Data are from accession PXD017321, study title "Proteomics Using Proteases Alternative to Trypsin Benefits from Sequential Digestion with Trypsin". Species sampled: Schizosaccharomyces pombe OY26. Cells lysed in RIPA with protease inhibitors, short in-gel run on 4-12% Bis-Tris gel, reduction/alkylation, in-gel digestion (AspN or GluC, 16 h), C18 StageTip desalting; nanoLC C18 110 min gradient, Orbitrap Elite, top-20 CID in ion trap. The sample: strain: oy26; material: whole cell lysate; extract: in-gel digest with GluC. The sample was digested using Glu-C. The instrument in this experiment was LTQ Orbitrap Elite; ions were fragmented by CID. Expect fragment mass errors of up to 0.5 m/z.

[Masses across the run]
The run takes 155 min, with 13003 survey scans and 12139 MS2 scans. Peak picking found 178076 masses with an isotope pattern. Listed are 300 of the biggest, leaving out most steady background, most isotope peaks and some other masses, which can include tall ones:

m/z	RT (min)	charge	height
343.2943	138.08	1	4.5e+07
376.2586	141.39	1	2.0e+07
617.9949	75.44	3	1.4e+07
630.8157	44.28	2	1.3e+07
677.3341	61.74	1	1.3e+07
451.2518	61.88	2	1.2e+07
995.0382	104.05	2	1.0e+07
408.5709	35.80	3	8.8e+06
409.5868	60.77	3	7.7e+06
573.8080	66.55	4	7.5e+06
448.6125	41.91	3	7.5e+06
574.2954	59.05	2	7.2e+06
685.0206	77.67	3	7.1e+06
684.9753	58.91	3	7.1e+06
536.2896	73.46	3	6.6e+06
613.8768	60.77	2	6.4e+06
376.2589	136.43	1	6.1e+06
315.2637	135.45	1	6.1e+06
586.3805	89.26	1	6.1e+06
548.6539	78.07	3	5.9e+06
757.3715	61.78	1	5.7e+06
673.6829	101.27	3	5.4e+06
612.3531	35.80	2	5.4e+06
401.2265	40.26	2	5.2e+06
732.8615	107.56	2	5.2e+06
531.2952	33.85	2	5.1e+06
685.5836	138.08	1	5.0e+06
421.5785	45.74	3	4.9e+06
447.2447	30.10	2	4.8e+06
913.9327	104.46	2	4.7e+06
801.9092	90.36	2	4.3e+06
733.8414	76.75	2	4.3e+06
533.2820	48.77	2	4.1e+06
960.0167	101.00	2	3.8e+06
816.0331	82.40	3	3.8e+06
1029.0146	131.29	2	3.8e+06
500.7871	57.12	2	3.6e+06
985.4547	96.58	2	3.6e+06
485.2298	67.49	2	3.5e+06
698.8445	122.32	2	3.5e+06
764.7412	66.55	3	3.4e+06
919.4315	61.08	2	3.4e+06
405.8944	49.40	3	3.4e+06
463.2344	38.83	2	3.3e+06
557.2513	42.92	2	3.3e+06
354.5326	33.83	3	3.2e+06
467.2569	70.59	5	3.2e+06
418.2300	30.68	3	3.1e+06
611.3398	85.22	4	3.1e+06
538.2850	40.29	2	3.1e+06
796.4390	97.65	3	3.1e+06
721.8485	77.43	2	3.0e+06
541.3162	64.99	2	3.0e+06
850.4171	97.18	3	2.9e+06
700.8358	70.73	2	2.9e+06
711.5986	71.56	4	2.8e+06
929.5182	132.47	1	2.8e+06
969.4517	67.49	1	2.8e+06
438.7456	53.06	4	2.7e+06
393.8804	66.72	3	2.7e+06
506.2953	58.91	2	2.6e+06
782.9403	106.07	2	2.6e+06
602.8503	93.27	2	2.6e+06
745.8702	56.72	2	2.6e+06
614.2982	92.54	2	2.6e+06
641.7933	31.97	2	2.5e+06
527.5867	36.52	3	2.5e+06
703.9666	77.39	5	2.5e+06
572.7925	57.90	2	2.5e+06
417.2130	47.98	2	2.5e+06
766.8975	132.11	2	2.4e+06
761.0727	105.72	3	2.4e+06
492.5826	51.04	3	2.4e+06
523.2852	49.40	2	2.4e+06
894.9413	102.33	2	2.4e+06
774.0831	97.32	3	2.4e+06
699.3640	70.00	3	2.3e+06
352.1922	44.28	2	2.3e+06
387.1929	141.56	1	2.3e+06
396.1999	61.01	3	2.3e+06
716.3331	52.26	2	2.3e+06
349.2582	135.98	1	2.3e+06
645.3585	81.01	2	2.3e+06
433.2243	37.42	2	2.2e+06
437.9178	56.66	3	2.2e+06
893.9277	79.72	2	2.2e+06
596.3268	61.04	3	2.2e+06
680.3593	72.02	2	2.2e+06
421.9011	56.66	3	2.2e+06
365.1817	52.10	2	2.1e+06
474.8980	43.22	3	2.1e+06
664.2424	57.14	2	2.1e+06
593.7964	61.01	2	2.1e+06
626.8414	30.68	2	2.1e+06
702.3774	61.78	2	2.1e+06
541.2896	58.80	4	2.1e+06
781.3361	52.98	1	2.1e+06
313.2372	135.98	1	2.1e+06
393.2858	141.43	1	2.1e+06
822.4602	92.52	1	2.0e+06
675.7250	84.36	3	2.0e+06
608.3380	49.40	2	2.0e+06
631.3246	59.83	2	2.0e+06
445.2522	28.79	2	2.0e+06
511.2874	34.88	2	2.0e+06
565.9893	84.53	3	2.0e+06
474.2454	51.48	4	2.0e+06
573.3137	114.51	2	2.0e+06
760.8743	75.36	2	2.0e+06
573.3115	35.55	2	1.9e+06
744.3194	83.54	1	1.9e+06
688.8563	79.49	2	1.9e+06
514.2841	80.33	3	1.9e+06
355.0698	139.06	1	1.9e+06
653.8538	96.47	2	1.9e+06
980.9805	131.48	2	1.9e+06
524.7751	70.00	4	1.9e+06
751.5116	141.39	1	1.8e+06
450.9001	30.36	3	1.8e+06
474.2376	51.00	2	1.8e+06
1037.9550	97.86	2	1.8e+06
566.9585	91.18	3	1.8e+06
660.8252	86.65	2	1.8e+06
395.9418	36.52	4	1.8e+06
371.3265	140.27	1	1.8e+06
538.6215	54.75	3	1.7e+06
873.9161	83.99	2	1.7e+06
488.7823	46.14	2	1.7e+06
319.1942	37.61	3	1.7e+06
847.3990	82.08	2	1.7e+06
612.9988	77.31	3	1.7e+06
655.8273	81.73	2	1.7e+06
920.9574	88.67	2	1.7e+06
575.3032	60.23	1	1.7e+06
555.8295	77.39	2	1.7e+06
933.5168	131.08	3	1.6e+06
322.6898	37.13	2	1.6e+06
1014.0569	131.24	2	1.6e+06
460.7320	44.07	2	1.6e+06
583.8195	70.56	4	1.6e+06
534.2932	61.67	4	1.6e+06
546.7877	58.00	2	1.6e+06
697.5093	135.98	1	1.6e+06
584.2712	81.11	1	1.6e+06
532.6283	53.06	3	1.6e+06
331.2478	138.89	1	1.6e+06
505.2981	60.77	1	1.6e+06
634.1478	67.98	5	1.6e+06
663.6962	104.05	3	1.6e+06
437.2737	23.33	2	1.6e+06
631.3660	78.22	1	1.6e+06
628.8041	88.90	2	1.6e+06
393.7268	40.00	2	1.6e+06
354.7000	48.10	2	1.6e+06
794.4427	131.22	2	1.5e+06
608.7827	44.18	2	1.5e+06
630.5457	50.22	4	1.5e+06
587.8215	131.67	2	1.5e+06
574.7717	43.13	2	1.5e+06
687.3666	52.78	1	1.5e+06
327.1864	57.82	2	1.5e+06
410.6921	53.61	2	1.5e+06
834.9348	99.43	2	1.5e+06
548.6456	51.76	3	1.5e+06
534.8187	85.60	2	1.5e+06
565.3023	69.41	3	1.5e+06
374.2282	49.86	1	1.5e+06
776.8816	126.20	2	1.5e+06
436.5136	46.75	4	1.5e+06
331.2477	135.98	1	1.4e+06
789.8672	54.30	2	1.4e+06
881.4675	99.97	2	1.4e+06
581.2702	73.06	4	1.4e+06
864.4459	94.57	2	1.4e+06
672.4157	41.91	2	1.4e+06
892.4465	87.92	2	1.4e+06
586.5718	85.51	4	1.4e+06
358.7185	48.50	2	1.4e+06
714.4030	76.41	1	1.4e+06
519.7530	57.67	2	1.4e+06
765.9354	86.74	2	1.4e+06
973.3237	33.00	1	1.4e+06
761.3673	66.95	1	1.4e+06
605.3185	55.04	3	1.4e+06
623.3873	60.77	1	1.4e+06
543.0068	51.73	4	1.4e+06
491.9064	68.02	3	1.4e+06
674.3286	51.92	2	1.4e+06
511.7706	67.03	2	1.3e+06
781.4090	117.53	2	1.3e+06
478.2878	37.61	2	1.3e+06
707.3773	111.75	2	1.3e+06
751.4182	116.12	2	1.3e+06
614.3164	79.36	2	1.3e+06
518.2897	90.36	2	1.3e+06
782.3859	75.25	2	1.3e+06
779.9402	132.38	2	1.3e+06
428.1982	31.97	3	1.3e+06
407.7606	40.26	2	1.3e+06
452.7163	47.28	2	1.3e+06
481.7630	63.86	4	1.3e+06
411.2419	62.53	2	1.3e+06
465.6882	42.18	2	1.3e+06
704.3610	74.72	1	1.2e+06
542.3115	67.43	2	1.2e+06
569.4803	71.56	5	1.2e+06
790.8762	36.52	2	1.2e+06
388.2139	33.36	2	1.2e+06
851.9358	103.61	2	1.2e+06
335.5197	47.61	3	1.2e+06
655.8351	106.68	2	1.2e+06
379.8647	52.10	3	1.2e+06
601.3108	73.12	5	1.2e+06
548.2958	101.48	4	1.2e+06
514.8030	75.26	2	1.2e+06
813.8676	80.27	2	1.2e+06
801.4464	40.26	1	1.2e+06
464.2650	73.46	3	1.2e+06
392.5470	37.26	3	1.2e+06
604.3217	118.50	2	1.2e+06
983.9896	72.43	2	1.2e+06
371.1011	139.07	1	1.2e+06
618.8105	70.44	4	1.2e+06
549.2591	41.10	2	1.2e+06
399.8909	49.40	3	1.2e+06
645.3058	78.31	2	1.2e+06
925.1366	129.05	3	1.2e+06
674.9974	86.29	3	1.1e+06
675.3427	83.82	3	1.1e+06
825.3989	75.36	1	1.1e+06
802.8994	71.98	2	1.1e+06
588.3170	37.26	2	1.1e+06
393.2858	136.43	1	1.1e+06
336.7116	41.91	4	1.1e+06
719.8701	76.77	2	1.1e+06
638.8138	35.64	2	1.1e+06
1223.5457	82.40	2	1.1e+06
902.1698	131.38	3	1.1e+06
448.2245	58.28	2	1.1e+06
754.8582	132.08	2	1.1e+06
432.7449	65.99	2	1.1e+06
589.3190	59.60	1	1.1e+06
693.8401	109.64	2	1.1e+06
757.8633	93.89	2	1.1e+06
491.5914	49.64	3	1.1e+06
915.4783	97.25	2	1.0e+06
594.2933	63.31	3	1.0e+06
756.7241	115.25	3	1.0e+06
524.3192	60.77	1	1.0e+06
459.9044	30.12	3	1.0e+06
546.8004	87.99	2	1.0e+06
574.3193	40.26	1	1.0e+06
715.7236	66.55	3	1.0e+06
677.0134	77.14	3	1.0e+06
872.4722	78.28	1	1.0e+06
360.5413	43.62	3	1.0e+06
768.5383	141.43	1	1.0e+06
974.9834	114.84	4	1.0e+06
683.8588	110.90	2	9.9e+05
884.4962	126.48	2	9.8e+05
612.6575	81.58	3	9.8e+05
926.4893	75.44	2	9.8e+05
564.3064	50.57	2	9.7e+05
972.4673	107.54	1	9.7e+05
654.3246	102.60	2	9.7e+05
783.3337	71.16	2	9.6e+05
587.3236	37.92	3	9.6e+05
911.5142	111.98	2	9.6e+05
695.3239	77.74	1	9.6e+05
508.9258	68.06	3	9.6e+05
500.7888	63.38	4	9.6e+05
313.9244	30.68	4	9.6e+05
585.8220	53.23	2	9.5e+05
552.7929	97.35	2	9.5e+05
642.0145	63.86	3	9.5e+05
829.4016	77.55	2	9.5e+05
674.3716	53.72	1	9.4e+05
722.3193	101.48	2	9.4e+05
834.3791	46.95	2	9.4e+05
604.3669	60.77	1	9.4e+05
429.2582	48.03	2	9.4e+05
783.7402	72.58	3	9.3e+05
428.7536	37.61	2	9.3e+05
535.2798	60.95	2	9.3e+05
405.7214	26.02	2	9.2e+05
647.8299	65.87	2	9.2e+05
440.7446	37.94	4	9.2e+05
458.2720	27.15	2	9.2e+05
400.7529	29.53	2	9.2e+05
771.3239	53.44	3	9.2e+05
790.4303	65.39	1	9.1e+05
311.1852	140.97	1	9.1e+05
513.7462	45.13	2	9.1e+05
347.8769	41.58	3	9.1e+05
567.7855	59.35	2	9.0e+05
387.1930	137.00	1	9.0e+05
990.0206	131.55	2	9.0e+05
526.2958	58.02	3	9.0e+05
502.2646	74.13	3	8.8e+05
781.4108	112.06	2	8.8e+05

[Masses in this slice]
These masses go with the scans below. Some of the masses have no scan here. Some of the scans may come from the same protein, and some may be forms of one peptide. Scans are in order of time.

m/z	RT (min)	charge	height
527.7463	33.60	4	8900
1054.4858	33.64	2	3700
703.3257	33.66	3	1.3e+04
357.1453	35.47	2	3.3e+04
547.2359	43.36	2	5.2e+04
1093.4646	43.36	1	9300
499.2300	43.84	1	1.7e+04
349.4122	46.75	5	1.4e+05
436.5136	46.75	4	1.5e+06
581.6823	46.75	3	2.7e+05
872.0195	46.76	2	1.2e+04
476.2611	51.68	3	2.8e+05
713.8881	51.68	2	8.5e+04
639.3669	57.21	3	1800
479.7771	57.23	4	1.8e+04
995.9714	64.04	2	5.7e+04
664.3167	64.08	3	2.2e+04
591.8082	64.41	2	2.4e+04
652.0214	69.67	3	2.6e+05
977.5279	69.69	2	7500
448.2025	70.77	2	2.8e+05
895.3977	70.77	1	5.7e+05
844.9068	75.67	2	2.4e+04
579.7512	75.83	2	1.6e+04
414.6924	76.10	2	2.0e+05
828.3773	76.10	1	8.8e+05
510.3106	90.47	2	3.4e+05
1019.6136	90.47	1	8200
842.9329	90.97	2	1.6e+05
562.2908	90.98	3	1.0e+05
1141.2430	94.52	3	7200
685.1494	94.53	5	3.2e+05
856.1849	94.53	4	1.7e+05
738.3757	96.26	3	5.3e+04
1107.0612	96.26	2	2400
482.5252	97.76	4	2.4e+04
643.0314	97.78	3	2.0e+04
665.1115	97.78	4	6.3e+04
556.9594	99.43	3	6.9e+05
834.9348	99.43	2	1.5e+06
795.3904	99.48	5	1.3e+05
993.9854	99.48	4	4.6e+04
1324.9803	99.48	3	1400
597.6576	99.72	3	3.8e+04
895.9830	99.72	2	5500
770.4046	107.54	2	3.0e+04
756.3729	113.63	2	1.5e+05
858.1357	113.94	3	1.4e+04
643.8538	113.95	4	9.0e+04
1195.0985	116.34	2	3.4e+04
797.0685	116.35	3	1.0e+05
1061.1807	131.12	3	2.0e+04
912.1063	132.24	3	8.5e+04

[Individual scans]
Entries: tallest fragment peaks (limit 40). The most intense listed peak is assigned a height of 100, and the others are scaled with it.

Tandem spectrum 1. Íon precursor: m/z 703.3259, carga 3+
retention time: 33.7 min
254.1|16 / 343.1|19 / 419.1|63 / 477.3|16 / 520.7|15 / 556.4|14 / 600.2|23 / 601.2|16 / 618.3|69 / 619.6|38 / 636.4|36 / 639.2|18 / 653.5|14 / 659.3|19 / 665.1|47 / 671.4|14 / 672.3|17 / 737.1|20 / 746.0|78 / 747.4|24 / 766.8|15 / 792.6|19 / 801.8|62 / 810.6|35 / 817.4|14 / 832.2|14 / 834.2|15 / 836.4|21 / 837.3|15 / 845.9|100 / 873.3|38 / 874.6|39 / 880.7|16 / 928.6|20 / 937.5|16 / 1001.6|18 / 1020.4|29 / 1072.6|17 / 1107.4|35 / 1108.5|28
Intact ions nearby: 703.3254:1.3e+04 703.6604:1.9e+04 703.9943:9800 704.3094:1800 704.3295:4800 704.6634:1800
Call: DSSAKEPSAKSGEEKSAPSSE - 0.99
Identified fragments: 343.1 is b4-H2O, 419.1 is y4, 600.2 is b6-H2O, 618.3 is b6 or y12^2, 665.1 is y20^3, 746.0 is y15^2, 766.8 is b15^2, 810.6 is y16^2, 817.4 is y8-NH3, 834.2 is y8, 836.4 is b17-H2O^2, 845.9 is b17^2, 873.3 is b9, 874.6 is y17^2, 928.6 is b19-H2O^2, 937.5 is b19^2, 1001.6 is b10, 1020.4 is y10, 1107.4 is y11, 1108.5 is y11 M+1

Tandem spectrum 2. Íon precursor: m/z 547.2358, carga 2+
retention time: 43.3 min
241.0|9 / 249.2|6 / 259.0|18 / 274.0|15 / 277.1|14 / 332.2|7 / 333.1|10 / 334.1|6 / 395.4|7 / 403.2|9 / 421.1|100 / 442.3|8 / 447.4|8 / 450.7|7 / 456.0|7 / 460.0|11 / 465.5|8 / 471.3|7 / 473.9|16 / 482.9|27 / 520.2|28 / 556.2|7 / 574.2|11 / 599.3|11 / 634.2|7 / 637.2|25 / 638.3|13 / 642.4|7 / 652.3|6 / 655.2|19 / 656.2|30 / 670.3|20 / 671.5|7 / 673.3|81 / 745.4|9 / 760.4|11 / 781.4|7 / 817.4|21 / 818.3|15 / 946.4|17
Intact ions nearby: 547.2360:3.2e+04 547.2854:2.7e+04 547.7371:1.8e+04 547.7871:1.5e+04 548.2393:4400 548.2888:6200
Call: TSSPSNVSGEE - 0.99
Identified fragments: 259.0 is y2-H2O or b3-NH3, 277.1 is y2, 334.1 is y3, 403.2 is y4-H2O, 421.1 is y4, 442.3 is b5-H2O, 520.2 is y5, 556.2 is b6-H2O, 574.2 is b6, 634.2 is y6, 655.2 is b7-H2O, 656.2 is b7-NH3, 673.3 is b7, 760.4 is b8, 817.4 is b9, 818.3 is y8, 946.4 is b10

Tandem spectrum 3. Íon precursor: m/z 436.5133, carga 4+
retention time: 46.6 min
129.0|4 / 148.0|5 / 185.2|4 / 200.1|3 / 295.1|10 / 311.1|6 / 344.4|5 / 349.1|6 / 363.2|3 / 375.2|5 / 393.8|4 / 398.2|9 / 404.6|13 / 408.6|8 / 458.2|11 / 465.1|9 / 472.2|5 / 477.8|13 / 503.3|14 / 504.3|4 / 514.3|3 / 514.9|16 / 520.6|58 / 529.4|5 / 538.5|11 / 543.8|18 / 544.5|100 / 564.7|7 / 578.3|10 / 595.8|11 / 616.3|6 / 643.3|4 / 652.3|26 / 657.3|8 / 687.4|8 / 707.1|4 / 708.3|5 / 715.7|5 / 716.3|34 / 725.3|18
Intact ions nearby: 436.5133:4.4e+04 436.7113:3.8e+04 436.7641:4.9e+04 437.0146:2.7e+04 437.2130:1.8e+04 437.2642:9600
Call: IAKKLTC[Carbamidomethyl]AAVAIKRAE - 0.99
Identified fragments: 148.0 is y1, 185.2 is b2, 295.1 is b3-H2O, 375.2 is y3, 393.8 is y7^2, 465.1 is y9^2, 477.8 is y13^3, 503.3 is y4, 504.3 is y4 M+1, 520.6 is y14^3, 544.5 is y10^2 or y15^3, 595.8 is y11^2, 616.3 is y5, 652.3 is y12^2, 687.4 is y6, 716.3 is y13^2

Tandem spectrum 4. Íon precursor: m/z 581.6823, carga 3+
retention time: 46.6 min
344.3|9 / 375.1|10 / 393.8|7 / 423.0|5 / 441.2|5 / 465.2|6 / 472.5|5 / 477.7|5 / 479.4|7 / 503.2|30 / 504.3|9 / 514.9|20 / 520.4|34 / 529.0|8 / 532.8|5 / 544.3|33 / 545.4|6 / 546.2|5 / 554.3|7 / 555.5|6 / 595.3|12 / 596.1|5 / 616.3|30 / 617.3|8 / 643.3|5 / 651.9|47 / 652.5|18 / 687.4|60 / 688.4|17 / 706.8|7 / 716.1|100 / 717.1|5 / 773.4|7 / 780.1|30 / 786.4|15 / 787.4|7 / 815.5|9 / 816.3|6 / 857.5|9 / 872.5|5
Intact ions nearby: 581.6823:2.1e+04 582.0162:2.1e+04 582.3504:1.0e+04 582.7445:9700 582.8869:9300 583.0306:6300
The same neutral mass as scan 3, at another charge and at about the same time. Recurring here: that scan's y3, y4, y5, y6, y7^2, y11^2, y12^2 and y13^2.
Call: IAKKLTC[Carbamidomethyl]AAVAIKRAE - 0.99
Identified fragments: 344.3 is y6^2, 375.1 is y3, 393.8 is y7^2, 441.2 is b4, 479.4 is b9^2, 503.2 is y4, 504.3 is y4 M+1, 529.0 is b10^2, 544.3 is y15^3, 554.3 is b5, 595.3 is y11^2, 616.3 is y5, 617.3 is y5 M+1, 651.9 is y12^2, 687.4 is y6, 688.4 is y6 M+1, 716.1 is y13^2, 780.1 is y14^2, 786.4 is y7, 815.5 is b7 or y15^2, 857.5 is y8

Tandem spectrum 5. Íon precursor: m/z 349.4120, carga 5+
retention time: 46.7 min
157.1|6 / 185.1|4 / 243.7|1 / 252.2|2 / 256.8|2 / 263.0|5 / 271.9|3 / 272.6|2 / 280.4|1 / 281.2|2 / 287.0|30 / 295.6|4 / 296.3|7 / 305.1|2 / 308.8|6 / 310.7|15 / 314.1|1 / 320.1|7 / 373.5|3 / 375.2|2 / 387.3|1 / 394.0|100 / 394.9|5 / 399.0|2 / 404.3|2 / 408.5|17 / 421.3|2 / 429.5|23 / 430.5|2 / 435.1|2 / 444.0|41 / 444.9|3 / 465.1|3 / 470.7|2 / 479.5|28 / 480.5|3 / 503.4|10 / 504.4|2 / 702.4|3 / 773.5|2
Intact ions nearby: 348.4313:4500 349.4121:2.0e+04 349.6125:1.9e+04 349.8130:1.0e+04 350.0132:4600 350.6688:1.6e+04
The same neutral mass as scan 3, at another charge and at about the same time. Recurring here: that scan's b2, y4, y7^2 and y9^2.
Call: IAKKLTC[Carbamidomethyl]AAVAIKRAE - 0.99
Identified fragments: 185.1 is b2, 308.8 is y5^2, 394.0 is y7^2, 408.5 is b7^2, 429.5 is y8^2, 444.0 is b8^2, 465.1 is y9^2, 479.5 is b9^2, 503.4 is y4, 504.4 is y4 M+1

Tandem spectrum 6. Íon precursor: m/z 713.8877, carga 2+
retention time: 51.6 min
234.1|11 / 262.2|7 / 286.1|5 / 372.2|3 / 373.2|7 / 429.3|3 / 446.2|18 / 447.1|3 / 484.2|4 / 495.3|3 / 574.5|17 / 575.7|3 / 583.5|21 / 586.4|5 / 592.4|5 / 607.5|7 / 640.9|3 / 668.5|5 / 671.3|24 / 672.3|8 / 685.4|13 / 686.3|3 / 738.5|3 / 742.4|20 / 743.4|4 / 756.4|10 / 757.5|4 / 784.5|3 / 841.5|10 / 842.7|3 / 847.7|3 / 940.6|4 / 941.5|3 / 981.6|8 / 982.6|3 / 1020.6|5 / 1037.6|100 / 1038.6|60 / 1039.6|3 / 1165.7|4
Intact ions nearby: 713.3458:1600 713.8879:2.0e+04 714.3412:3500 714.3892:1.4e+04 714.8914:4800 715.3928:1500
Call: NFKPVVAPKPSNE - 0.99
Identified fragments: 234.1 is a2, 372.2 is b3-H2O, 373.2 is b3-NH3, 429.3 is y4-NH3, 446.2 is y4, 447.1 is y4 M+1, 583.5 is y11^2 or b11^2, 586.4 is b5, 668.5 is b6-NH3, 671.3 is y6, 672.3 is y6 M+1, 685.4 is b6, 686.3 is b6 M+1, 738.5 is b7-H2O, 742.4 is y7, 743.4 is y7 M+1, 756.4 is b7, 757.5 is b7 M+1, 841.5 is y8, 842.7 is y8 M+1, 940.6 is y9, 941.5 is y9 M+1, 981.6 is b9, 982.6 is b9 M+1, 1020.6 is y10-NH3, 1037.6 is y10, 1038.6 is y10 M+1

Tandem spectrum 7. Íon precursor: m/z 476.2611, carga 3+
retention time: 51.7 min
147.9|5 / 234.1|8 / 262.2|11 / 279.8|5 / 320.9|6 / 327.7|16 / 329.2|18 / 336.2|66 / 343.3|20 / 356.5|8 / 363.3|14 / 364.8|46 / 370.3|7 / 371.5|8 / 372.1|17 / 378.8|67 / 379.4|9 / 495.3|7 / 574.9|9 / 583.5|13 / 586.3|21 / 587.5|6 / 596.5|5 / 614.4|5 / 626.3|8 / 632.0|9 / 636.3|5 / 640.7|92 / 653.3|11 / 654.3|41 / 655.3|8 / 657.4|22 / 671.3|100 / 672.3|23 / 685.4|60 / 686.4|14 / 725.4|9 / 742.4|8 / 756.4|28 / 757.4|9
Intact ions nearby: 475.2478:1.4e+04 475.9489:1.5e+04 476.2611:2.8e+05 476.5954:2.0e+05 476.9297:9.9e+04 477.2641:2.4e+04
Same neutral mass as scan 6, at another charge and at about the same time. The peaks in common include that scan's b5, b6, b7, y6 and y7.
Call: NFKPVVAPKPSNE - 0.99
Identified fragments: 147.9 is y1, 234.1 is a2, 262.2 is b2 or y2, 336.2 is y6^2, 343.3 is b6^2, 378.8 is b7^2, 583.5 is y11^2 or b11^2, 586.3 is b5, 587.5 is b5 M+1, 640.7 is b12^2, 657.4 is y12^2, 671.3 is y6, 672.3 is y6 M+1, 685.4 is b6, 686.4 is b6 M+1, 725.4 is y7-NH3, 742.4 is y7, 756.4 is b7, 757.4 is b7 M+1

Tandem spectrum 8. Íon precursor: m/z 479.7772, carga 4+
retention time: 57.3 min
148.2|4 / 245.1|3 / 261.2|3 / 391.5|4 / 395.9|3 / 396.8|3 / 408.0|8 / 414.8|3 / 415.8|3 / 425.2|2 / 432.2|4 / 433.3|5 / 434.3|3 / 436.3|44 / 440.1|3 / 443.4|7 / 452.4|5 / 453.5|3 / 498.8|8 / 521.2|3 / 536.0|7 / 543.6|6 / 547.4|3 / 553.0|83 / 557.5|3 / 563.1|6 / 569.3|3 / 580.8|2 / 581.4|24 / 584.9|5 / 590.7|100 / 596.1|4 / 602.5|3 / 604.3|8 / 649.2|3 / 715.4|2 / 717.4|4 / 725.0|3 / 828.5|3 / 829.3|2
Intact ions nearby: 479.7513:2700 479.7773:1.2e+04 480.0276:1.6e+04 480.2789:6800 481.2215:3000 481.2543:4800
Call: HAIRQAILQHKPVYIE - 0.90
Identified fragments: 148.2 is y1, 261.2 is y2, 408.0 is y10-H2O^3, 452.4 is b8^2, 553.0 is b14^3, 590.7 is b15^3, 828.5 is b14^2

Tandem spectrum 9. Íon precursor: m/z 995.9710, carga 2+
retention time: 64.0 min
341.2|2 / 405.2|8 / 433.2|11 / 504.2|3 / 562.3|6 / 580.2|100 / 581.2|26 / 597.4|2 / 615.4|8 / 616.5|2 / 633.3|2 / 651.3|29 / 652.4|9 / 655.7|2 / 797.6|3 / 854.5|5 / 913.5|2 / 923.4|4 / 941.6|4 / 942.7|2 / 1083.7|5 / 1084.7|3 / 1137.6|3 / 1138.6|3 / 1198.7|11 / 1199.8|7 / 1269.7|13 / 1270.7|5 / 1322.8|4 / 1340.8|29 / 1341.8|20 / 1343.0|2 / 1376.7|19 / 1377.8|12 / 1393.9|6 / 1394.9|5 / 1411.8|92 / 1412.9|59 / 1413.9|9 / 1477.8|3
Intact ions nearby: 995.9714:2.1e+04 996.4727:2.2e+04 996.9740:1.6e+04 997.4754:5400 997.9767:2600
Call: AAAKATTPAASAADAAAPGDYE - 0.90
Identified fragments: 562.3 is y5-H2O, 580.2 is y5, 581.2 is y5 M+1, 597.4 is b7-H2O, 615.4 is b7, 616.5 is b7 M+1, 633.3 is y6-H2O, 651.3 is y6, 652.4 is y6 M+1, 854.5 is b10, 941.6 is b11, 942.7 is b11 M+1, 1083.7 is b13, 1084.7 is b13 M+1, 1137.6 is y12, 1138.6 is y12 M+1, 1198.7 is b14, 1199.8 is b14 M+1, 1269.7 is b15, 1270.7 is b15 M+1, 1322.8 is b16-H2O, 1340.8 is b16, 1341.8 is b16 M+1, 1376.7 is y15, 1377.8 is y15 M+1, 1393.9 is b17-H2O, 1411.8 is b17, 1412.9 is b17 M+1, 1477.8 is y16

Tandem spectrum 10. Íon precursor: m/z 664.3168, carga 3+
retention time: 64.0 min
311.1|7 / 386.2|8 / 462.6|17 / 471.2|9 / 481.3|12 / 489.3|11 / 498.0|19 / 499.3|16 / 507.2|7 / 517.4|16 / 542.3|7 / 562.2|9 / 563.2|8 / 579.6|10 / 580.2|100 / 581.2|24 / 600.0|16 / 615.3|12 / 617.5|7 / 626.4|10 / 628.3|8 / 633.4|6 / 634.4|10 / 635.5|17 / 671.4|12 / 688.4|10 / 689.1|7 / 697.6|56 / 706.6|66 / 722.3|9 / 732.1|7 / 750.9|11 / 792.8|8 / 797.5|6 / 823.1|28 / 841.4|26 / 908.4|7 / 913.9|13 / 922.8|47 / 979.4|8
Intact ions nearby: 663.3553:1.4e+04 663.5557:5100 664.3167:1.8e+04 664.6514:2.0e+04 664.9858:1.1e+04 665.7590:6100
Call: AAAKATTPAASAADAAAPGDYE - 0.90
Identified fragments: 311.1 is y2, 471.2 is b11^2, 507.2 is b12^2, 542.3 is b13^2, 562.2 is y5-H2O, 580.2 is y5, 581.2 is y5 M+1, 600.0 is b14^2, 615.3 is b7, 626.4 is b15-H2O^2, 633.4 is y6-H2O, 635.5 is b15^2, 697.6 is b17-H2O^2, 706.6 is b17^2, 722.3 is y7, 841.4 is b20^2, 908.4 is y9, 922.8 is b21^2, 979.4 is y10

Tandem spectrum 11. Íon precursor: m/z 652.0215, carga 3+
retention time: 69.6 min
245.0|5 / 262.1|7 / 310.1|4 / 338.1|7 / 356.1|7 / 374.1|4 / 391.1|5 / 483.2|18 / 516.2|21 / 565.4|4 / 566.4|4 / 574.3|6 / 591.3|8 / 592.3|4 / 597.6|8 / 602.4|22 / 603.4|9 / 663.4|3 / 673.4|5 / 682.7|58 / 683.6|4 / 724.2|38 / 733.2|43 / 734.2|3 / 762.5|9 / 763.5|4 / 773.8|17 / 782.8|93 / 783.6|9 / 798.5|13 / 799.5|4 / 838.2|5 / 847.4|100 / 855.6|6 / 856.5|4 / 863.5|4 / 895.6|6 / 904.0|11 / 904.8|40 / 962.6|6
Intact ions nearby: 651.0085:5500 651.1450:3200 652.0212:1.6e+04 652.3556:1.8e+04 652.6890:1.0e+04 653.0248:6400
Call: TGTKDVPVGKPLAVTVENE - 0.99
Identified fragments: 245.0 is y2-NH3, 262.1 is y2, 374.1 is y3-NH3, 391.1 is y3, 483.2 is b10-H2O^2 or b15-H2O^3, 591.3 is y5, 592.3 is y5 M+1, 602.4 is b6, 603.4 is b6 M+1, 682.7 is b14^2, 724.2 is b15-H2O^2, 733.2 is b15^2, 773.8 is b16-H2O^2, 782.8 is b16^2, 798.5 is b8, 799.5 is b8 M+1, 847.4 is b17^2, 855.6 is b9, 904.0 is b18^2

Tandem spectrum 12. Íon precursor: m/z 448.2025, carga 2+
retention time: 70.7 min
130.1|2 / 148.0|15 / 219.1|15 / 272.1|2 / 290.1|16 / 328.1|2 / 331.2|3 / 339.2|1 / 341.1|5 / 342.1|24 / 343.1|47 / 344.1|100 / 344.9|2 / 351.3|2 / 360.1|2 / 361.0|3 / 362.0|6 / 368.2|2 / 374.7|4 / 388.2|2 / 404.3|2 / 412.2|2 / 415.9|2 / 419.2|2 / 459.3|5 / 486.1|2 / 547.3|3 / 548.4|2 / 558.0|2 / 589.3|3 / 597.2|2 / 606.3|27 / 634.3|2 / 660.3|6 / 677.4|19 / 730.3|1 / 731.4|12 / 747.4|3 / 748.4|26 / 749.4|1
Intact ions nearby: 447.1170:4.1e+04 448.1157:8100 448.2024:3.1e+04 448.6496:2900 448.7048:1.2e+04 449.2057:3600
Call: LNC[Carbamidomethyl]AFAAE - 0.95
Identified fragments: 148.0 is y1, 219.1 is y2, 290.1 is y3, 419.2 is y4-H2O, 459.3 is b4, 589.3 is b5-NH3, 606.3 is b5, 660.3 is b6-NH3, 677.4 is b6, 731.4 is b7-NH3, 748.4 is b7, 749.4 is b7 M+1

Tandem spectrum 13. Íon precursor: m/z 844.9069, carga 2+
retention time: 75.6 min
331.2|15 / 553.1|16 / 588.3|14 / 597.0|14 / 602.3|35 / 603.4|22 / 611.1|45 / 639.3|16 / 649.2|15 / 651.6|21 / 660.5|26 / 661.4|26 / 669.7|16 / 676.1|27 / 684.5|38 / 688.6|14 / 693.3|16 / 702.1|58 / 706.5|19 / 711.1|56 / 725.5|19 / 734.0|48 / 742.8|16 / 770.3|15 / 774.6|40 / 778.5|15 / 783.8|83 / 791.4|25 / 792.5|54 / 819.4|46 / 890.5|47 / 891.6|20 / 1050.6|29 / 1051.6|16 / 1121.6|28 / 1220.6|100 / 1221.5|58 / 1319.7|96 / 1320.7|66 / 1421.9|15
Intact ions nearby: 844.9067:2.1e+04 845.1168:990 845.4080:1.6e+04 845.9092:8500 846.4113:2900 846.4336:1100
Call: GYARSNGIAC[Carbamidomethyl]AVVTYS - 0.99
Identified fragments: 611.1 is b12^2, 639.3 is y6, 649.2 is b6, 660.5 is b13^2, 706.5 is b7, 711.1 is b14^2, 792.5 is b15^2, 819.4 is b8, 890.5 is b9, 891.6 is b9 M+1, 1050.6 is b10, 1051.6 is b10 M+1, 1121.6 is b11, 1220.6 is b12, 1221.5 is b12 M+1, 1319.7 is b13, 1320.7 is b13 M+1

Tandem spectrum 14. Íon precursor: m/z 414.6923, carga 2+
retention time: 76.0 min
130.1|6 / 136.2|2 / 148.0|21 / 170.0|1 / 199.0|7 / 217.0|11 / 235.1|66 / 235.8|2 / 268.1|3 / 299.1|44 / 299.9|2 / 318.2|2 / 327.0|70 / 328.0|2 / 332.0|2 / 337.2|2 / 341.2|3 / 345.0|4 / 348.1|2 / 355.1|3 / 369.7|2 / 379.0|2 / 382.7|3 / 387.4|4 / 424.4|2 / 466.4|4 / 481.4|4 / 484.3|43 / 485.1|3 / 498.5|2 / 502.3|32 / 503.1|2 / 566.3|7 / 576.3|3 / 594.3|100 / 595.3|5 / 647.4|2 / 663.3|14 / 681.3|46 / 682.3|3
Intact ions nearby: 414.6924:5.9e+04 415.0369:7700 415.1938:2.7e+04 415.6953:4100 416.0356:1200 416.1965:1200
Call: YYPGLSE - 0.99
Identified fragments: 130.1 is y1-H2O, 148.0 is y1, 217.0 is y2-H2O, 235.1 is y2, 299.1 is a2, 327.0 is b2, 348.1 is y3, 502.3 is y5, 503.1 is y5 M+1, 566.3 is a5, 576.3 is b5-H2O, 594.3 is b5, 595.3 is b5 M+1, 663.3 is b6-H2O, 681.3 is b6, 682.3 is b6 M+1

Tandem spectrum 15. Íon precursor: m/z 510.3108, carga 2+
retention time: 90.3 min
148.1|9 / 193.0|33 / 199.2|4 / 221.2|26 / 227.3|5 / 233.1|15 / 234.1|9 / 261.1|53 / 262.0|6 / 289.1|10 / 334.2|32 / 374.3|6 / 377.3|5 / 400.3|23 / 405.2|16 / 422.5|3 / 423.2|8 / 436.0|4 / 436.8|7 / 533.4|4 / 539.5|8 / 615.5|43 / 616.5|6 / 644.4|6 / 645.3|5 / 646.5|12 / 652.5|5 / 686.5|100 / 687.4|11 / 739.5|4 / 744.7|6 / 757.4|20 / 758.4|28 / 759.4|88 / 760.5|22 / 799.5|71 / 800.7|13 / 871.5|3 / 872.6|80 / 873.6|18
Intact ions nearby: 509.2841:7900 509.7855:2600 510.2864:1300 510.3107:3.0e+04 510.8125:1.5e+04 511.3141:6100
Call: GYLAKILIE - 0.99
Identified fragments: 148.1 is y1, 193.0 is a2, 221.2 is b2, 261.1 is y2, 334.2 is b3, 374.3 is y3, 400.3 is y7^2, 405.2 is b4, 436.8 is b8^2, 533.4 is b5, 615.5 is y5, 616.5 is y5 M+1, 646.5 is b6, 686.5 is y6, 687.4 is y6 M+1, 759.4 is b7, 760.5 is b7 M+1, 799.5 is y7, 800.7 is y7 M+1, 872.6 is b8, 873.6 is b8 M+1

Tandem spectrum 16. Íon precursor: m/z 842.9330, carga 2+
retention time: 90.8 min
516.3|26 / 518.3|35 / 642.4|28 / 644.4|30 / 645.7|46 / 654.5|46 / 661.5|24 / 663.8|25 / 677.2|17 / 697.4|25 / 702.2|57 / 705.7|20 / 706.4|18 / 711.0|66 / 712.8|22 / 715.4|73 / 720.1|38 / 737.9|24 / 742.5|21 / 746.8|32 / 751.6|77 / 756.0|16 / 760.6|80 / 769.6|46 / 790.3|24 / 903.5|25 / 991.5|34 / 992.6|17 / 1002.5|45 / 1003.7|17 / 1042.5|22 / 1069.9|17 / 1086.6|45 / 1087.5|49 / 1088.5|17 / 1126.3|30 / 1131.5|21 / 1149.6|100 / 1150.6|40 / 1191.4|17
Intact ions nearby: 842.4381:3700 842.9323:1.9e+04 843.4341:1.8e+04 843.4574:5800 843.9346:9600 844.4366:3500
Call: STM[Oxidation]TVGTYLAQRLVE - 0.99
Identified fragments: 516.3 is y4, 518.3 is b5-H2O, 644.4 is y5, 697.4 is y6-H2O, 715.4 is y6, 769.6 is b14^2, 991.5 is y8, 992.6 is y8 M+1, 1149.6 is y10, 1150.6 is y10 M+1

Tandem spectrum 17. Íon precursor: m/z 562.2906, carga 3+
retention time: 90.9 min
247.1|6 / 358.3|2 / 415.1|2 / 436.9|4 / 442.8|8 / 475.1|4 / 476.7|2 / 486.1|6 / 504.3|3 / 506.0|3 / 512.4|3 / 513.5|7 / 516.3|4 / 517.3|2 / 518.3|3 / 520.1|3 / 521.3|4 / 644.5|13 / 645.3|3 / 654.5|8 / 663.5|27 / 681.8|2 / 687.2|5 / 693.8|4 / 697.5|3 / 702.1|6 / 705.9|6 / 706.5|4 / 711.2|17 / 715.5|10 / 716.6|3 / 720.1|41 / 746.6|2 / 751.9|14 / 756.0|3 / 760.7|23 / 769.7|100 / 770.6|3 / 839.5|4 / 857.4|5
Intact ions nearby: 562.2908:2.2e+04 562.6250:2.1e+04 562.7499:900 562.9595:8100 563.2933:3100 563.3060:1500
Same neutral mass as scan 16, in a different charge state and at about the same time. The peaks in common include that scan's b14^2, y4, y5 and y6.
Call: STM[Oxidation]TVGTYLAQRLVE - 0.99
Identified fragments: 247.1 is y2, 516.3 is y4, 518.3 is b5-H2O, 644.5 is y5, 645.3 is y5 M+1, 663.5 is b12^2, 697.5 is y6-H2O, 711.2 is b13-H2O^2, 715.5 is y6, 716.6 is y6 M+1, 720.1 is b13^2, 760.7 is b14-H2O^2, 769.7 is b14^2, 857.4 is b8

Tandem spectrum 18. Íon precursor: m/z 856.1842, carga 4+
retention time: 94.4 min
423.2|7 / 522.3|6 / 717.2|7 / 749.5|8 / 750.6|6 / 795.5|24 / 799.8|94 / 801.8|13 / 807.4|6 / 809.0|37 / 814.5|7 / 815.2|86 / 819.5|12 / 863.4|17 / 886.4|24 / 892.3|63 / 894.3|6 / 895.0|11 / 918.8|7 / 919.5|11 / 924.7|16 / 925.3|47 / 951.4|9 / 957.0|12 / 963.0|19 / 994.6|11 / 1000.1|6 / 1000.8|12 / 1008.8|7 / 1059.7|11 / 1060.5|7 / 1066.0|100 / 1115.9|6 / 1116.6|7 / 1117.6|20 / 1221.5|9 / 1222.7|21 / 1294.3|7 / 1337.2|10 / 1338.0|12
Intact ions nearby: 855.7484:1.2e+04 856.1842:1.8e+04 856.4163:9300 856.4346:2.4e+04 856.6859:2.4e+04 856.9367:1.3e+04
Call: NLPVILVSGSPNTNDLSSGHLLHHTLGTHDFE - 0.90
Identified fragments: 749.5 is b7, 807.4 is y14^2, 809.0 is b16-H2O^2 or y22-H2O^3, 815.2 is y22^3, 819.5 is b8-NH3, 894.3 is y16^2, 919.5 is y8, 951.4 is y17^2, 1008.8 is y18^2, 1059.7 is b11-H2O or y30-H2O^3, 1115.9 is y20^2, 1221.5 is y22^2, 1337.2 is y25^2

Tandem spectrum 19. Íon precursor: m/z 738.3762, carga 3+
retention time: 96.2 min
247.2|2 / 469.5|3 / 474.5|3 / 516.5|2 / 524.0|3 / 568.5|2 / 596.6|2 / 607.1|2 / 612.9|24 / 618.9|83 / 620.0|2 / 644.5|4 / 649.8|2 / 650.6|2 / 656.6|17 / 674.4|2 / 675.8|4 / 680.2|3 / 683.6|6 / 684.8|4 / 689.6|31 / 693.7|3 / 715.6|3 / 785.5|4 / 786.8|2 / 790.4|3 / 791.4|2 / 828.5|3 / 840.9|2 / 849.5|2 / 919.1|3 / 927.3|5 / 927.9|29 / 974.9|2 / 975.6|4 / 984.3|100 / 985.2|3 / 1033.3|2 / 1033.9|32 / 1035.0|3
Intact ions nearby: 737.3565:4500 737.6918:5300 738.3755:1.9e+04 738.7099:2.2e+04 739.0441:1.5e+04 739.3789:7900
Relative to scan 16, the neutral mass is about 528.26 Da heavier. Shared peaks include scan 16's y4, y5 and y6. Moved by the same mass, divided by the ion's charge: that scan's b14^2 to 1033.9 (b19^2 here).
Call: TKDAESTMTVGTYLAQRLVE - 0.90
Identified fragments: 247.2 is y2, 516.5 is y4, 612.9 is b17-H2O^3, 618.9 is b17^3, 644.5 is y5, 656.6 is b18^3, 675.8 is y12^2, 689.6 is b19^3, 693.7 is b13^2, 715.6 is y6, 785.5 is b15^2, 828.5 is y7, 849.5 is b16^2, 927.9 is b17^2, 984.3 is b18^2, 1033.9 is b19^2

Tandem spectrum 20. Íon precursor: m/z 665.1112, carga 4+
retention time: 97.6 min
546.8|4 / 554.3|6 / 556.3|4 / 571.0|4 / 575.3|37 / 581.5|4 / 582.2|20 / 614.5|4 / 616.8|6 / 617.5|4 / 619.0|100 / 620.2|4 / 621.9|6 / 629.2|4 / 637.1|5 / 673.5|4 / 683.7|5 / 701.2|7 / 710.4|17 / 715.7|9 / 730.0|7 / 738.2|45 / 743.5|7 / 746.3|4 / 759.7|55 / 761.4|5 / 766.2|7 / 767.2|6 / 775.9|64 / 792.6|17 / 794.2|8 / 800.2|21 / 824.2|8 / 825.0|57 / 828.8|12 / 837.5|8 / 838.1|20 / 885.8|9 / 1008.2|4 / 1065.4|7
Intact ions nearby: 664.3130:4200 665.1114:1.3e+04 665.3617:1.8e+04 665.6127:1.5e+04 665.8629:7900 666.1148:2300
Call: DAPVMIDHAIRQAILQHKPVYIE - 0.50
Identified fragments: 715.7 is y18^3, 800.2 is b21^3

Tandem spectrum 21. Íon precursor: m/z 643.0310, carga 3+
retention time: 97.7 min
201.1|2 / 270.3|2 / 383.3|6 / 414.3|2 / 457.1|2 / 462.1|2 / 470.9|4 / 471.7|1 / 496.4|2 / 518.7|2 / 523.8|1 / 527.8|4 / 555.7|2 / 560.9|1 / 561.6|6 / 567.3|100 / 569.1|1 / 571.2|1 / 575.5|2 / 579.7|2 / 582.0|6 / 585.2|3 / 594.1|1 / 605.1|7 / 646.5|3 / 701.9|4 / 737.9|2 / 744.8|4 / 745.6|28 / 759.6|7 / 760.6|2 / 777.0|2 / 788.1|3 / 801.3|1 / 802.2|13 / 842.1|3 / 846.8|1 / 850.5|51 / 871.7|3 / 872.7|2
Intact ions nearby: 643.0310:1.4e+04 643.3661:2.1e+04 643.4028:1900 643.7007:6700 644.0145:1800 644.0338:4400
Call: DLPLSNMRKIIASRLAE - 0.85
Identified fragments: 567.3 is y15^3, 585.2 is b10^2, 646.5 is y6, 759.6 is y7, 760.6 is y7 M+1

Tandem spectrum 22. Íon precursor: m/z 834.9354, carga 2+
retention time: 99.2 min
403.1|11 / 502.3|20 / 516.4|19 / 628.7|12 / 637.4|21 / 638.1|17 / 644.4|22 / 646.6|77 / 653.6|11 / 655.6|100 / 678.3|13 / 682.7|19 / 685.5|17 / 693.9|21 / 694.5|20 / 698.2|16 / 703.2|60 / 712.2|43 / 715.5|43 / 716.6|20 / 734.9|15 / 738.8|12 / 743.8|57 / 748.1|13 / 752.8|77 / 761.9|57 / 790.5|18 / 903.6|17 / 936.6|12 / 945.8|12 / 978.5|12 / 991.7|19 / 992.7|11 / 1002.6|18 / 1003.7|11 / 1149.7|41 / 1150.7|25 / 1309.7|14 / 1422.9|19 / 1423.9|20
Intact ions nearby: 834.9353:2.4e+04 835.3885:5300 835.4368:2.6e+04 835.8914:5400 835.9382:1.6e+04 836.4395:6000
Relative to scan 17, the neutral mass is about 15.99 Da lighter. Shared peaks include that scan's y4, y5 and y6. Shifted by that mass, divided by the ion's charge: that scan's b12^2 to 655.6, b13^2 to 712.2.
Call: STMTVGTYLAQRLVE - 0.99
Identified fragments: 403.1 is b4-H2O, 502.3 is b5-H2O, 516.4 is y4, 644.4 is y5, 655.6 is b12^2, 678.3 is b7, 712.2 is b13^2, 715.5 is y6, 716.6 is y6 M+1, 991.7 is y8, 992.7 is y8 M+1, 1149.7 is y10, 1150.7 is y10 M+1, 1309.7 is b12, 1422.9 is b13, 1423.9 is b13 M+1

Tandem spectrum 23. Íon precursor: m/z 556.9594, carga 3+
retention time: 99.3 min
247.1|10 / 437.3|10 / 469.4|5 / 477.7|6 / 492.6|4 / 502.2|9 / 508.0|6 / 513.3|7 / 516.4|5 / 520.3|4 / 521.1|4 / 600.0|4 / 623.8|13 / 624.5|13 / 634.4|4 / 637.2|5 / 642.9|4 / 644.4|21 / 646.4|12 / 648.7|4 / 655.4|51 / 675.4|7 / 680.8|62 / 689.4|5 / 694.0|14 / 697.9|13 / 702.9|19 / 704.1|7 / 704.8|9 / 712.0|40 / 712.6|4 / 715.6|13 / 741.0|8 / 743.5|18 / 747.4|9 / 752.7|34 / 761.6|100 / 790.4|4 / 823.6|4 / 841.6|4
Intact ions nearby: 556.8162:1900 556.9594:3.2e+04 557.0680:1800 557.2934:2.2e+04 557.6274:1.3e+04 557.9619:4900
The same neutral mass as scan 22, at another charge and at about the same time. Shared peaks include that scan's b12^2, b13^2, y4, y5 and y6.
Call: STMTVGTYLAQRLVE - 0.99
Identified fragments: 247.1 is y2, 477.7 is b9^2, 502.2 is b5-H2O, 513.3 is b10^2, 516.4 is y4, 520.3 is b5, 644.4 is y5, 646.4 is b12-H2O^2, 655.4 is b12^2, 675.4 is y12^2, 702.9 is b13-H2O^2, 712.0 is b13^2, 715.6 is y6, 741.0 is y13^2, 761.6 is b14^2, 841.6 is b8

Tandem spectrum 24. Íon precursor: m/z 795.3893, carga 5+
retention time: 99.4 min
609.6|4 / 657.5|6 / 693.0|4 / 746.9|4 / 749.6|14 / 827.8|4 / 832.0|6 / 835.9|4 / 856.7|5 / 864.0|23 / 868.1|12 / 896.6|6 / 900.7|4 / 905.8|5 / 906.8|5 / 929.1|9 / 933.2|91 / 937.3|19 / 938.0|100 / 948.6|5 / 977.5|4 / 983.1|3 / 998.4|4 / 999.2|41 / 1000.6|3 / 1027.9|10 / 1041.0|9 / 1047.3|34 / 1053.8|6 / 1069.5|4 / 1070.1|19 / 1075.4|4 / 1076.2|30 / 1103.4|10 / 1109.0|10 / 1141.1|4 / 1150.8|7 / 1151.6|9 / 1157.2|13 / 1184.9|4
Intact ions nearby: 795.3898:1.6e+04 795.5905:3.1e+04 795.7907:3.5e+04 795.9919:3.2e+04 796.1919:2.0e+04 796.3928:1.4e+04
Call: NLPVILVSGSPNTNDLSSGHLLHHTLGTHDFEYQME - 0.60
Identified fragments: 749.6 is b7, 933.2 is b19^2

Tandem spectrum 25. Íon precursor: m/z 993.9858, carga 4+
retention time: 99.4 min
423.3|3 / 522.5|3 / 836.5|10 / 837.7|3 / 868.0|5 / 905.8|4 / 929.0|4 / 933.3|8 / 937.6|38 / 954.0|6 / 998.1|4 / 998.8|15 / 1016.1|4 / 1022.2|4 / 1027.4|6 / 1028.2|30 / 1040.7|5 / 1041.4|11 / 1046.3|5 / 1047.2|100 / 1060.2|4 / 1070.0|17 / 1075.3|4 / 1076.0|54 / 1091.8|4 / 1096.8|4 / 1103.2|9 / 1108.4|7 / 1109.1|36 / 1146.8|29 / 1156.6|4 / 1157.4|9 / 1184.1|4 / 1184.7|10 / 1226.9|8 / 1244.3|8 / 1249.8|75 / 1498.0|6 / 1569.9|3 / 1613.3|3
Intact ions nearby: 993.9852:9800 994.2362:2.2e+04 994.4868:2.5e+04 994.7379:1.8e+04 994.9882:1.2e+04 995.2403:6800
Call: NLPVILVSGSPNTNDLSSGHLLHHTLGTHDFEYQME - 0.90
Identified fragments: 836.5 is b8, 837.7 is b8 M+1, 933.3 is b19^2, 998.8 is y26^3, 1070.0 is y29-NH3^3 or y29-H2O^3, 1076.0 is y29^3, 1498.0 is b29-H2O^2

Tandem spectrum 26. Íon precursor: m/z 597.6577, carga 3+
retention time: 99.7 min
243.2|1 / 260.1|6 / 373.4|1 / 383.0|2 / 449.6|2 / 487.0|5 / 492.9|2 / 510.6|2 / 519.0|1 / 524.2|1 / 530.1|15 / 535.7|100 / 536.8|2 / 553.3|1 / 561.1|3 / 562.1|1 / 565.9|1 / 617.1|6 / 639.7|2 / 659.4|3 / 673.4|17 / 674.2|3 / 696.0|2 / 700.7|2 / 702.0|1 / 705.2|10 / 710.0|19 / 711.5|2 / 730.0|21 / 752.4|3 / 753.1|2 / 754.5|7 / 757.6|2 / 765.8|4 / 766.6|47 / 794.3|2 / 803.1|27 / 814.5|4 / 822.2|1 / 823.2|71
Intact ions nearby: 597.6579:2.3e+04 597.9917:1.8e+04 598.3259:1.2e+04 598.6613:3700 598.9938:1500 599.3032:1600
Call: DAPVMIDHAIRQAILQ - 0.99
Identified fragments: 260.1 is y2, 530.1 is y14-H2O^3 or y14-NH3^3, 535.7 is y14^3, 639.7 is y11^2, 696.0 is y12-H2O^2, 705.2 is y12^2, 710.0 is b13^2, 711.5 is y6-NH3, 754.5 is y13^2, 766.6 is b14^2, 803.1 is y14^2, 823.2 is b15^2

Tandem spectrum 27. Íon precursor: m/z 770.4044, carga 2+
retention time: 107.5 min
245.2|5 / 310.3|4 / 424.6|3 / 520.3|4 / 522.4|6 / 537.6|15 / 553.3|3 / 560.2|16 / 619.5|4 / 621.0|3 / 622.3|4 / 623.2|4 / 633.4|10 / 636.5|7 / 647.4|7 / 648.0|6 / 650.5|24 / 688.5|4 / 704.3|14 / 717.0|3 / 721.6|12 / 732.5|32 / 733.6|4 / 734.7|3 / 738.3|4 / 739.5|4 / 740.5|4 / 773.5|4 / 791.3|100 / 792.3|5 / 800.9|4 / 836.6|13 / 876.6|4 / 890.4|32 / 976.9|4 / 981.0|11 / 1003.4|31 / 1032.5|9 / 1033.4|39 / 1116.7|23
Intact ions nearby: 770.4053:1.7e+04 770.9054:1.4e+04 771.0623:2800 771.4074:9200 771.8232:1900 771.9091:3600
Call: NLPVILVSGSPNTND - 0.99
Identified fragments: 520.3 is b5-NH3, 537.6 is b5, 560.2 is y5, 633.4 is b6-NH3, 647.4 is y6, 650.5 is b6, 704.3 is y7, 721.6 is a7, 732.5 is b7-NH3, 733.6 is b7-NH3 M+1, 773.5 is y8-H2O, 791.3 is y8, 792.3 is y8 M+1, 836.6 is b8, 876.6 is b9-NH3, 890.4 is y9, 1003.4 is y10, 1116.7 is y11

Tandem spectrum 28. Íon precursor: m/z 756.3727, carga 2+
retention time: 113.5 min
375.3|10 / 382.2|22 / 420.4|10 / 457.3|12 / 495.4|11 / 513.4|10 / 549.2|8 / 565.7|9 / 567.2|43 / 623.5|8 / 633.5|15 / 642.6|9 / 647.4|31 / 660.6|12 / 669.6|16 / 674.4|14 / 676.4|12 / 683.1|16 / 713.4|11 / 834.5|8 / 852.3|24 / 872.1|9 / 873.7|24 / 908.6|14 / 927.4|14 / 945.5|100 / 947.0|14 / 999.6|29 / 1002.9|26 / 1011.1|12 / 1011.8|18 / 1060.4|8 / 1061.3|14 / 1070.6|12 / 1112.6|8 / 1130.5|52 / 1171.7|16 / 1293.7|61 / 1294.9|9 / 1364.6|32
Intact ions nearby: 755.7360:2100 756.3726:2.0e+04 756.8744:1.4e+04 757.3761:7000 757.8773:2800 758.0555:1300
Call: VGALTAFDGIGGAYAE - 0.99
Identified fragments: 382.2 is y3, 495.4 is b6-H2O, 513.4 is b6, 549.2 is y6-H2O, 567.2 is y6, 660.6 is b7, 852.3 is y9, 927.4 is b10-H2O, 945.5 is b10, 999.6 is y10, 1070.6 is y11, 1112.6 is b13-H2O, 1130.5 is b13, 1171.7 is y12, 1293.7 is b14, 1364.6 is b15

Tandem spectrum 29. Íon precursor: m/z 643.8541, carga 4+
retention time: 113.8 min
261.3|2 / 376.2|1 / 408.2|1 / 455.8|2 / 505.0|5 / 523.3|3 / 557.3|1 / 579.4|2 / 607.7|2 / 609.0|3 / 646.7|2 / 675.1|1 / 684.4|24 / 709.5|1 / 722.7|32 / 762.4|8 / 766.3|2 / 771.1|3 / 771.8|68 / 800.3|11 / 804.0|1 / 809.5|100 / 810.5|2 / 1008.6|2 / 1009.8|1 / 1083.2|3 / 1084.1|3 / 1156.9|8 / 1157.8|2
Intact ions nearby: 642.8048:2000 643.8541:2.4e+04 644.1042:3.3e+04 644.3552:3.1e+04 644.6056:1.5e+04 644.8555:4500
Call: IGIKNHFVVPGDYNLRLLDFLE - 0.90
Identified fragments: 261.3 is y2, 408.2 is y3, 505.0 is b9^2, 523.3 is y4, 609.0 is b16^3, 684.4 is b18^3, 722.7 is b19^3, 771.8 is b20^3, 809.5 is b21^3, 1008.6 is b9, 1083.2 is b19^2, 1156.9 is b20^2

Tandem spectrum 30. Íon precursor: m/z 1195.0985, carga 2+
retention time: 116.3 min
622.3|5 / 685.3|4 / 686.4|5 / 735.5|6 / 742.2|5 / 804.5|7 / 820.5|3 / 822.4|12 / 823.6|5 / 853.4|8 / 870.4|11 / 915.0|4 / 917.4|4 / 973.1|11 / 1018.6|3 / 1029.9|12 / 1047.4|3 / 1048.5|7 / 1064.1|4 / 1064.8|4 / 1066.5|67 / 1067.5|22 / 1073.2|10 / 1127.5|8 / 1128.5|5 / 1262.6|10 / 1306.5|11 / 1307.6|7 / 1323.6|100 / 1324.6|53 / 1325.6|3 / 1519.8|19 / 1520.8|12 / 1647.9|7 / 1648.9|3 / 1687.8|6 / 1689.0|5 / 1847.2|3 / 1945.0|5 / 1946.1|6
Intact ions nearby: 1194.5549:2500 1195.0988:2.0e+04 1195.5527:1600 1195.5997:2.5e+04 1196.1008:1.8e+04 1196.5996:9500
Call: IPTNMANQPC[Carbamidomethyl]PVPGPISAVISPE - 0.90
Identified fragments: 685.3 is y7-NH3, 853.4 is b8-NH3, 870.4 is b8, 1048.5 is y11-H2O, 1066.5 is y11, 1067.5 is y11 M+1, 1127.5 is b10, 1128.5 is b10 M+1, 1262.6 is y13, 1306.5 is b12-NH3, 1307.6 is b12-NH3 M+1, 1323.6 is b12, 1324.6 is b12 M+1, 1519.8 is y15, 1520.8 is y15 M+1, 1647.9 is y16, 1648.9 is y16 M+1, 1687.8 is b16, 1689.0 is b16 M+1, 1945.0 is b19

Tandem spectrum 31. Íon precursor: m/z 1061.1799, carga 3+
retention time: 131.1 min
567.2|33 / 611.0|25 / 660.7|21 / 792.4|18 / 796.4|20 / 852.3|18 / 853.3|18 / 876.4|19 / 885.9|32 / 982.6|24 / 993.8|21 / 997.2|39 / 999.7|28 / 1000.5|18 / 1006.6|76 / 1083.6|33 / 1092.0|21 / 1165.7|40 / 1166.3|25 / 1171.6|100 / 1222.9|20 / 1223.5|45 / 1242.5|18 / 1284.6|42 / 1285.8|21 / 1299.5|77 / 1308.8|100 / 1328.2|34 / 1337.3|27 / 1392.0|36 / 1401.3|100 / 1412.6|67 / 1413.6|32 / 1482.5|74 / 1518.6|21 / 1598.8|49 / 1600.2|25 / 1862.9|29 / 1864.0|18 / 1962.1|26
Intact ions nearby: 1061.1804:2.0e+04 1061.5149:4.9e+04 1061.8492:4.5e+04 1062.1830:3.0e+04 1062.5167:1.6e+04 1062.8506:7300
Against scan 13, this peptide measures about 1492.72 Da heavier. The peaks in common include that scan's b12^2, b13^2 and b15^2.
Call: GYARSNGIAC[Carbamidomethyl]AVVTYSVGALTAFDGIGGAYAE - 0.90
Identified fragments: 567.2 is y6, 611.0 is b12^2, 660.7 is b13^2, 792.4 is b15^2, 852.3 is y9, 876.4 is b17-H2O^2, 885.9 is b17^2, 997.2 is b20-H2O^2, 1092.0 is b22^2, 1165.7 is b23^2, 1171.6 is y12, 1223.5 is b24^2, 1242.5 is b25-H2O^2, 1284.6 is y13, 1412.6 is y15, 1413.6 is y15 M+1, 1482.5 is b30^2, 1598.8 is y17, 1862.9 is y19, 1864.0 is y19 M+1, 1962.1 is y20

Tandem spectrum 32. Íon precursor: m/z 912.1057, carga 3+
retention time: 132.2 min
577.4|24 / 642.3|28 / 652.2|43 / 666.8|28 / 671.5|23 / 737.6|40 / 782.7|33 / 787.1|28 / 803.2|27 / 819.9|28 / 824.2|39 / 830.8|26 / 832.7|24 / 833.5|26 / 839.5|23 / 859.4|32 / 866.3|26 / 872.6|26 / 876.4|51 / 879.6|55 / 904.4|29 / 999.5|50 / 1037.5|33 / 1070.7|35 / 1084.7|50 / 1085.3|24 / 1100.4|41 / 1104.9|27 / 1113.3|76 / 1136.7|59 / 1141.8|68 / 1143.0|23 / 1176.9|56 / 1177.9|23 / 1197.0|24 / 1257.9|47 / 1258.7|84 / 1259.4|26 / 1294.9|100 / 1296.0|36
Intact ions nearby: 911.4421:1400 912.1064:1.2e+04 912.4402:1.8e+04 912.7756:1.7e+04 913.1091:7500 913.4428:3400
Call: SNGIAC[Carbamidomethyl]AVVTYSVGALTAFDGIGGAYAE - 0.60
Identified fragments: 737.6 is y8, 782.7 is b16^2, 824.2 is b17-H2O^2, 872.6 is b9, 999.5 is y10, 1070.7 is y11, 1084.7 is b22^2, 1113.3 is b23^2, 1136.7 is b11, 1141.8 is b24^2, 1258.7 is b26^2

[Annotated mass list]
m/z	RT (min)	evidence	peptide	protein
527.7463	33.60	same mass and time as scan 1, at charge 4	DSSAKEPSAKSGEEKSAPSSE	lat1
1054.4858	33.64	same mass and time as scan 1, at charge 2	DSSAKEPSAKSGEEKSAPSSE	lat1
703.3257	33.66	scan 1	DSSAKEPSAKSGEEKSAPSSE	lat1
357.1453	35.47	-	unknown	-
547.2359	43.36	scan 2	TSSPSNVSGEE	lat1
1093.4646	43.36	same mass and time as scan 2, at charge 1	TSSPSNVSGEE	lat1
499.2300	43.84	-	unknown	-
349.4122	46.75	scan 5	IAKKLTC[Carbamidomethyl]AAVAIKRAE	pdc101
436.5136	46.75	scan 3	IAKKLTC[Carbamidomethyl]AAVAIKRAE	pdc101
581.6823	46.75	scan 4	IAKKLTC[Carbamidomethyl]AAVAIKRAE	pdc101
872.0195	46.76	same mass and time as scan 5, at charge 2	IAKKLTC[Carbamidomethyl]AAVAIKRAE	pdc101
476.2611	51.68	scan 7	NFKPVVAPKPSNE	lat1
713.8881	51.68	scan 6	NFKPVVAPKPSNE	lat1
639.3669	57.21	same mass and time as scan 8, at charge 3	HAIRQAILQHKPVYIE	pdc101
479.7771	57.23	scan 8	HAIRQAILQHKPVYIE	pdc101
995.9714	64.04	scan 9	AAAKATTPAASAADAAAPGDYE	lat1
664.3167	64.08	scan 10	AAAKATTPAASAADAAAPGDYE	lat1
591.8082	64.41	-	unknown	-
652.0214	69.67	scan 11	TGTKDVPVGKPLAVTVENE	lat1
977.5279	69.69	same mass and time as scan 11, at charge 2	TGTKDVPVGKPLAVTVENE	lat1
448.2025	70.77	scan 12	LNC[Carbamidomethyl]AFAAE	pdc101 (or a close relative)
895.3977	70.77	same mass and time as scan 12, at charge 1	LNC[Carbamidomethyl]AFAAE	pdc101 (or a close relative)
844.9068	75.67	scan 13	GYARSNGIAC[Carbamidomethyl]AVVTYS	pdc101
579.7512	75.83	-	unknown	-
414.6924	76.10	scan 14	YYPGLSE	pdc101
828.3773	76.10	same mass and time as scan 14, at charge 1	YYPGLSE	pdc101
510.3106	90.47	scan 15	GYLAKILIE	lat1
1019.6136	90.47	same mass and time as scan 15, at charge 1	GYLAKILIE	lat1
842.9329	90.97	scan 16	STM[Oxidation]TVGTYLAQRLVE	pdc101
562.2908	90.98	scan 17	STM[Oxidation]TVGTYLAQRLVE	pdc101
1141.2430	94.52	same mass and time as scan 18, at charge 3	NLPVILVSGSPNTNDLSSGHLLHHTLGTHDFE	pdc101
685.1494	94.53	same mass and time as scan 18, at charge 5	NLPVILVSGSPNTNDLSSGHLLHHTLGTHDFE	pdc101
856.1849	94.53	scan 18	NLPVILVSGSPNTNDLSSGHLLHHTLGTHDFE	pdc101
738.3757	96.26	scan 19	TKDAESTMTVGTYLAQRLVE	pdc101
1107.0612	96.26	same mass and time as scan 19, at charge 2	TKDAESTMTVGTYLAQRLVE	pdc101
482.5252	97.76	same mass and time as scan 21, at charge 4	DLPLSNMRKIIASRLAE	lat1
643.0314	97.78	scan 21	DLPLSNMRKIIASRLAE	lat1
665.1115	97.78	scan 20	DAPVMIDHAIRQAILQHKPVYIE (only a guess)	pdc101, if the peptide is right
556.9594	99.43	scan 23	STMTVGTYLAQRLVE	pdc101
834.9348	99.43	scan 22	STMTVGTYLAQRLVE	pdc101
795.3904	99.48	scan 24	NLPVILVSGSPNTNDLSSGHLLHHTLGTHDFEYQME (uncertain)	pdc101, if the peptide is right
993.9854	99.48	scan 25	NLPVILVSGSPNTNDLSSGHLLHHTLGTHDFEYQME	pdc101
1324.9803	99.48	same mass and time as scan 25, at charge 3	NLPVILVSGSPNTNDLSSGHLLHHTLGTHDFEYQME	pdc101
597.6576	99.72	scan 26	DAPVMIDHAIRQAILQ	pdc101
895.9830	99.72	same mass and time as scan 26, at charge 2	DAPVMIDHAIRQAILQ	pdc101
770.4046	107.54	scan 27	NLPVILVSGSPNTND	pdc101
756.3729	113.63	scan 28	VGALTAFDGIGGAYAE	pdc101
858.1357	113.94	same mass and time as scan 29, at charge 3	IGIKNHFVVPGDYNLRLLDFLE	pdc101
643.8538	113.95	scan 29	IGIKNHFVVPGDYNLRLLDFLE	pdc101
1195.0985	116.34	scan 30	IPTNMANQPC[Carbamidomethyl]PVPGPISAVISPE	pdc101
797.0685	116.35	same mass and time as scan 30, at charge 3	IPTNMANQPC[Carbamidomethyl]PVPGPISAVISPE	pdc101
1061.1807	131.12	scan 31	GYARSNGIAC[Carbamidomethyl]AVVTYSVGALTAFDGIGGAYAE	pdc101
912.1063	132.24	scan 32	SNGIAC[Carbamidomethyl]AVVTYSVGALTAFDGIGGAYAE (uncertain)	pdc101, if the peptide is right

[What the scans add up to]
- Scans 1, 2, 6, 7, 9, 10, 11, 15 and 21: 7 peptides of Dihydrolipoyllysine-residue acetyltransferase component of pyruvate dehydrogenase complex, mitochondrial (lat1, O59816). These scans cover residues 105-132, 145-165, 171-181 and 222-273 of its 483 residues.
- Scans 3, 4, 5, 8, 12, 13, 14, 16, 17, 18, 19, 22, 23, 25, 26, 27, 28, 29, 30 and 31: 15 peptides of Probable pyruvate decarboxylase Pdc101 (pdc101, Q92345). These scans cover residues 2-50 and 57-194 of its 569 residues. 1 of the peptides could also come from a close relative. Scans 20, 24 and 32 may belong here too.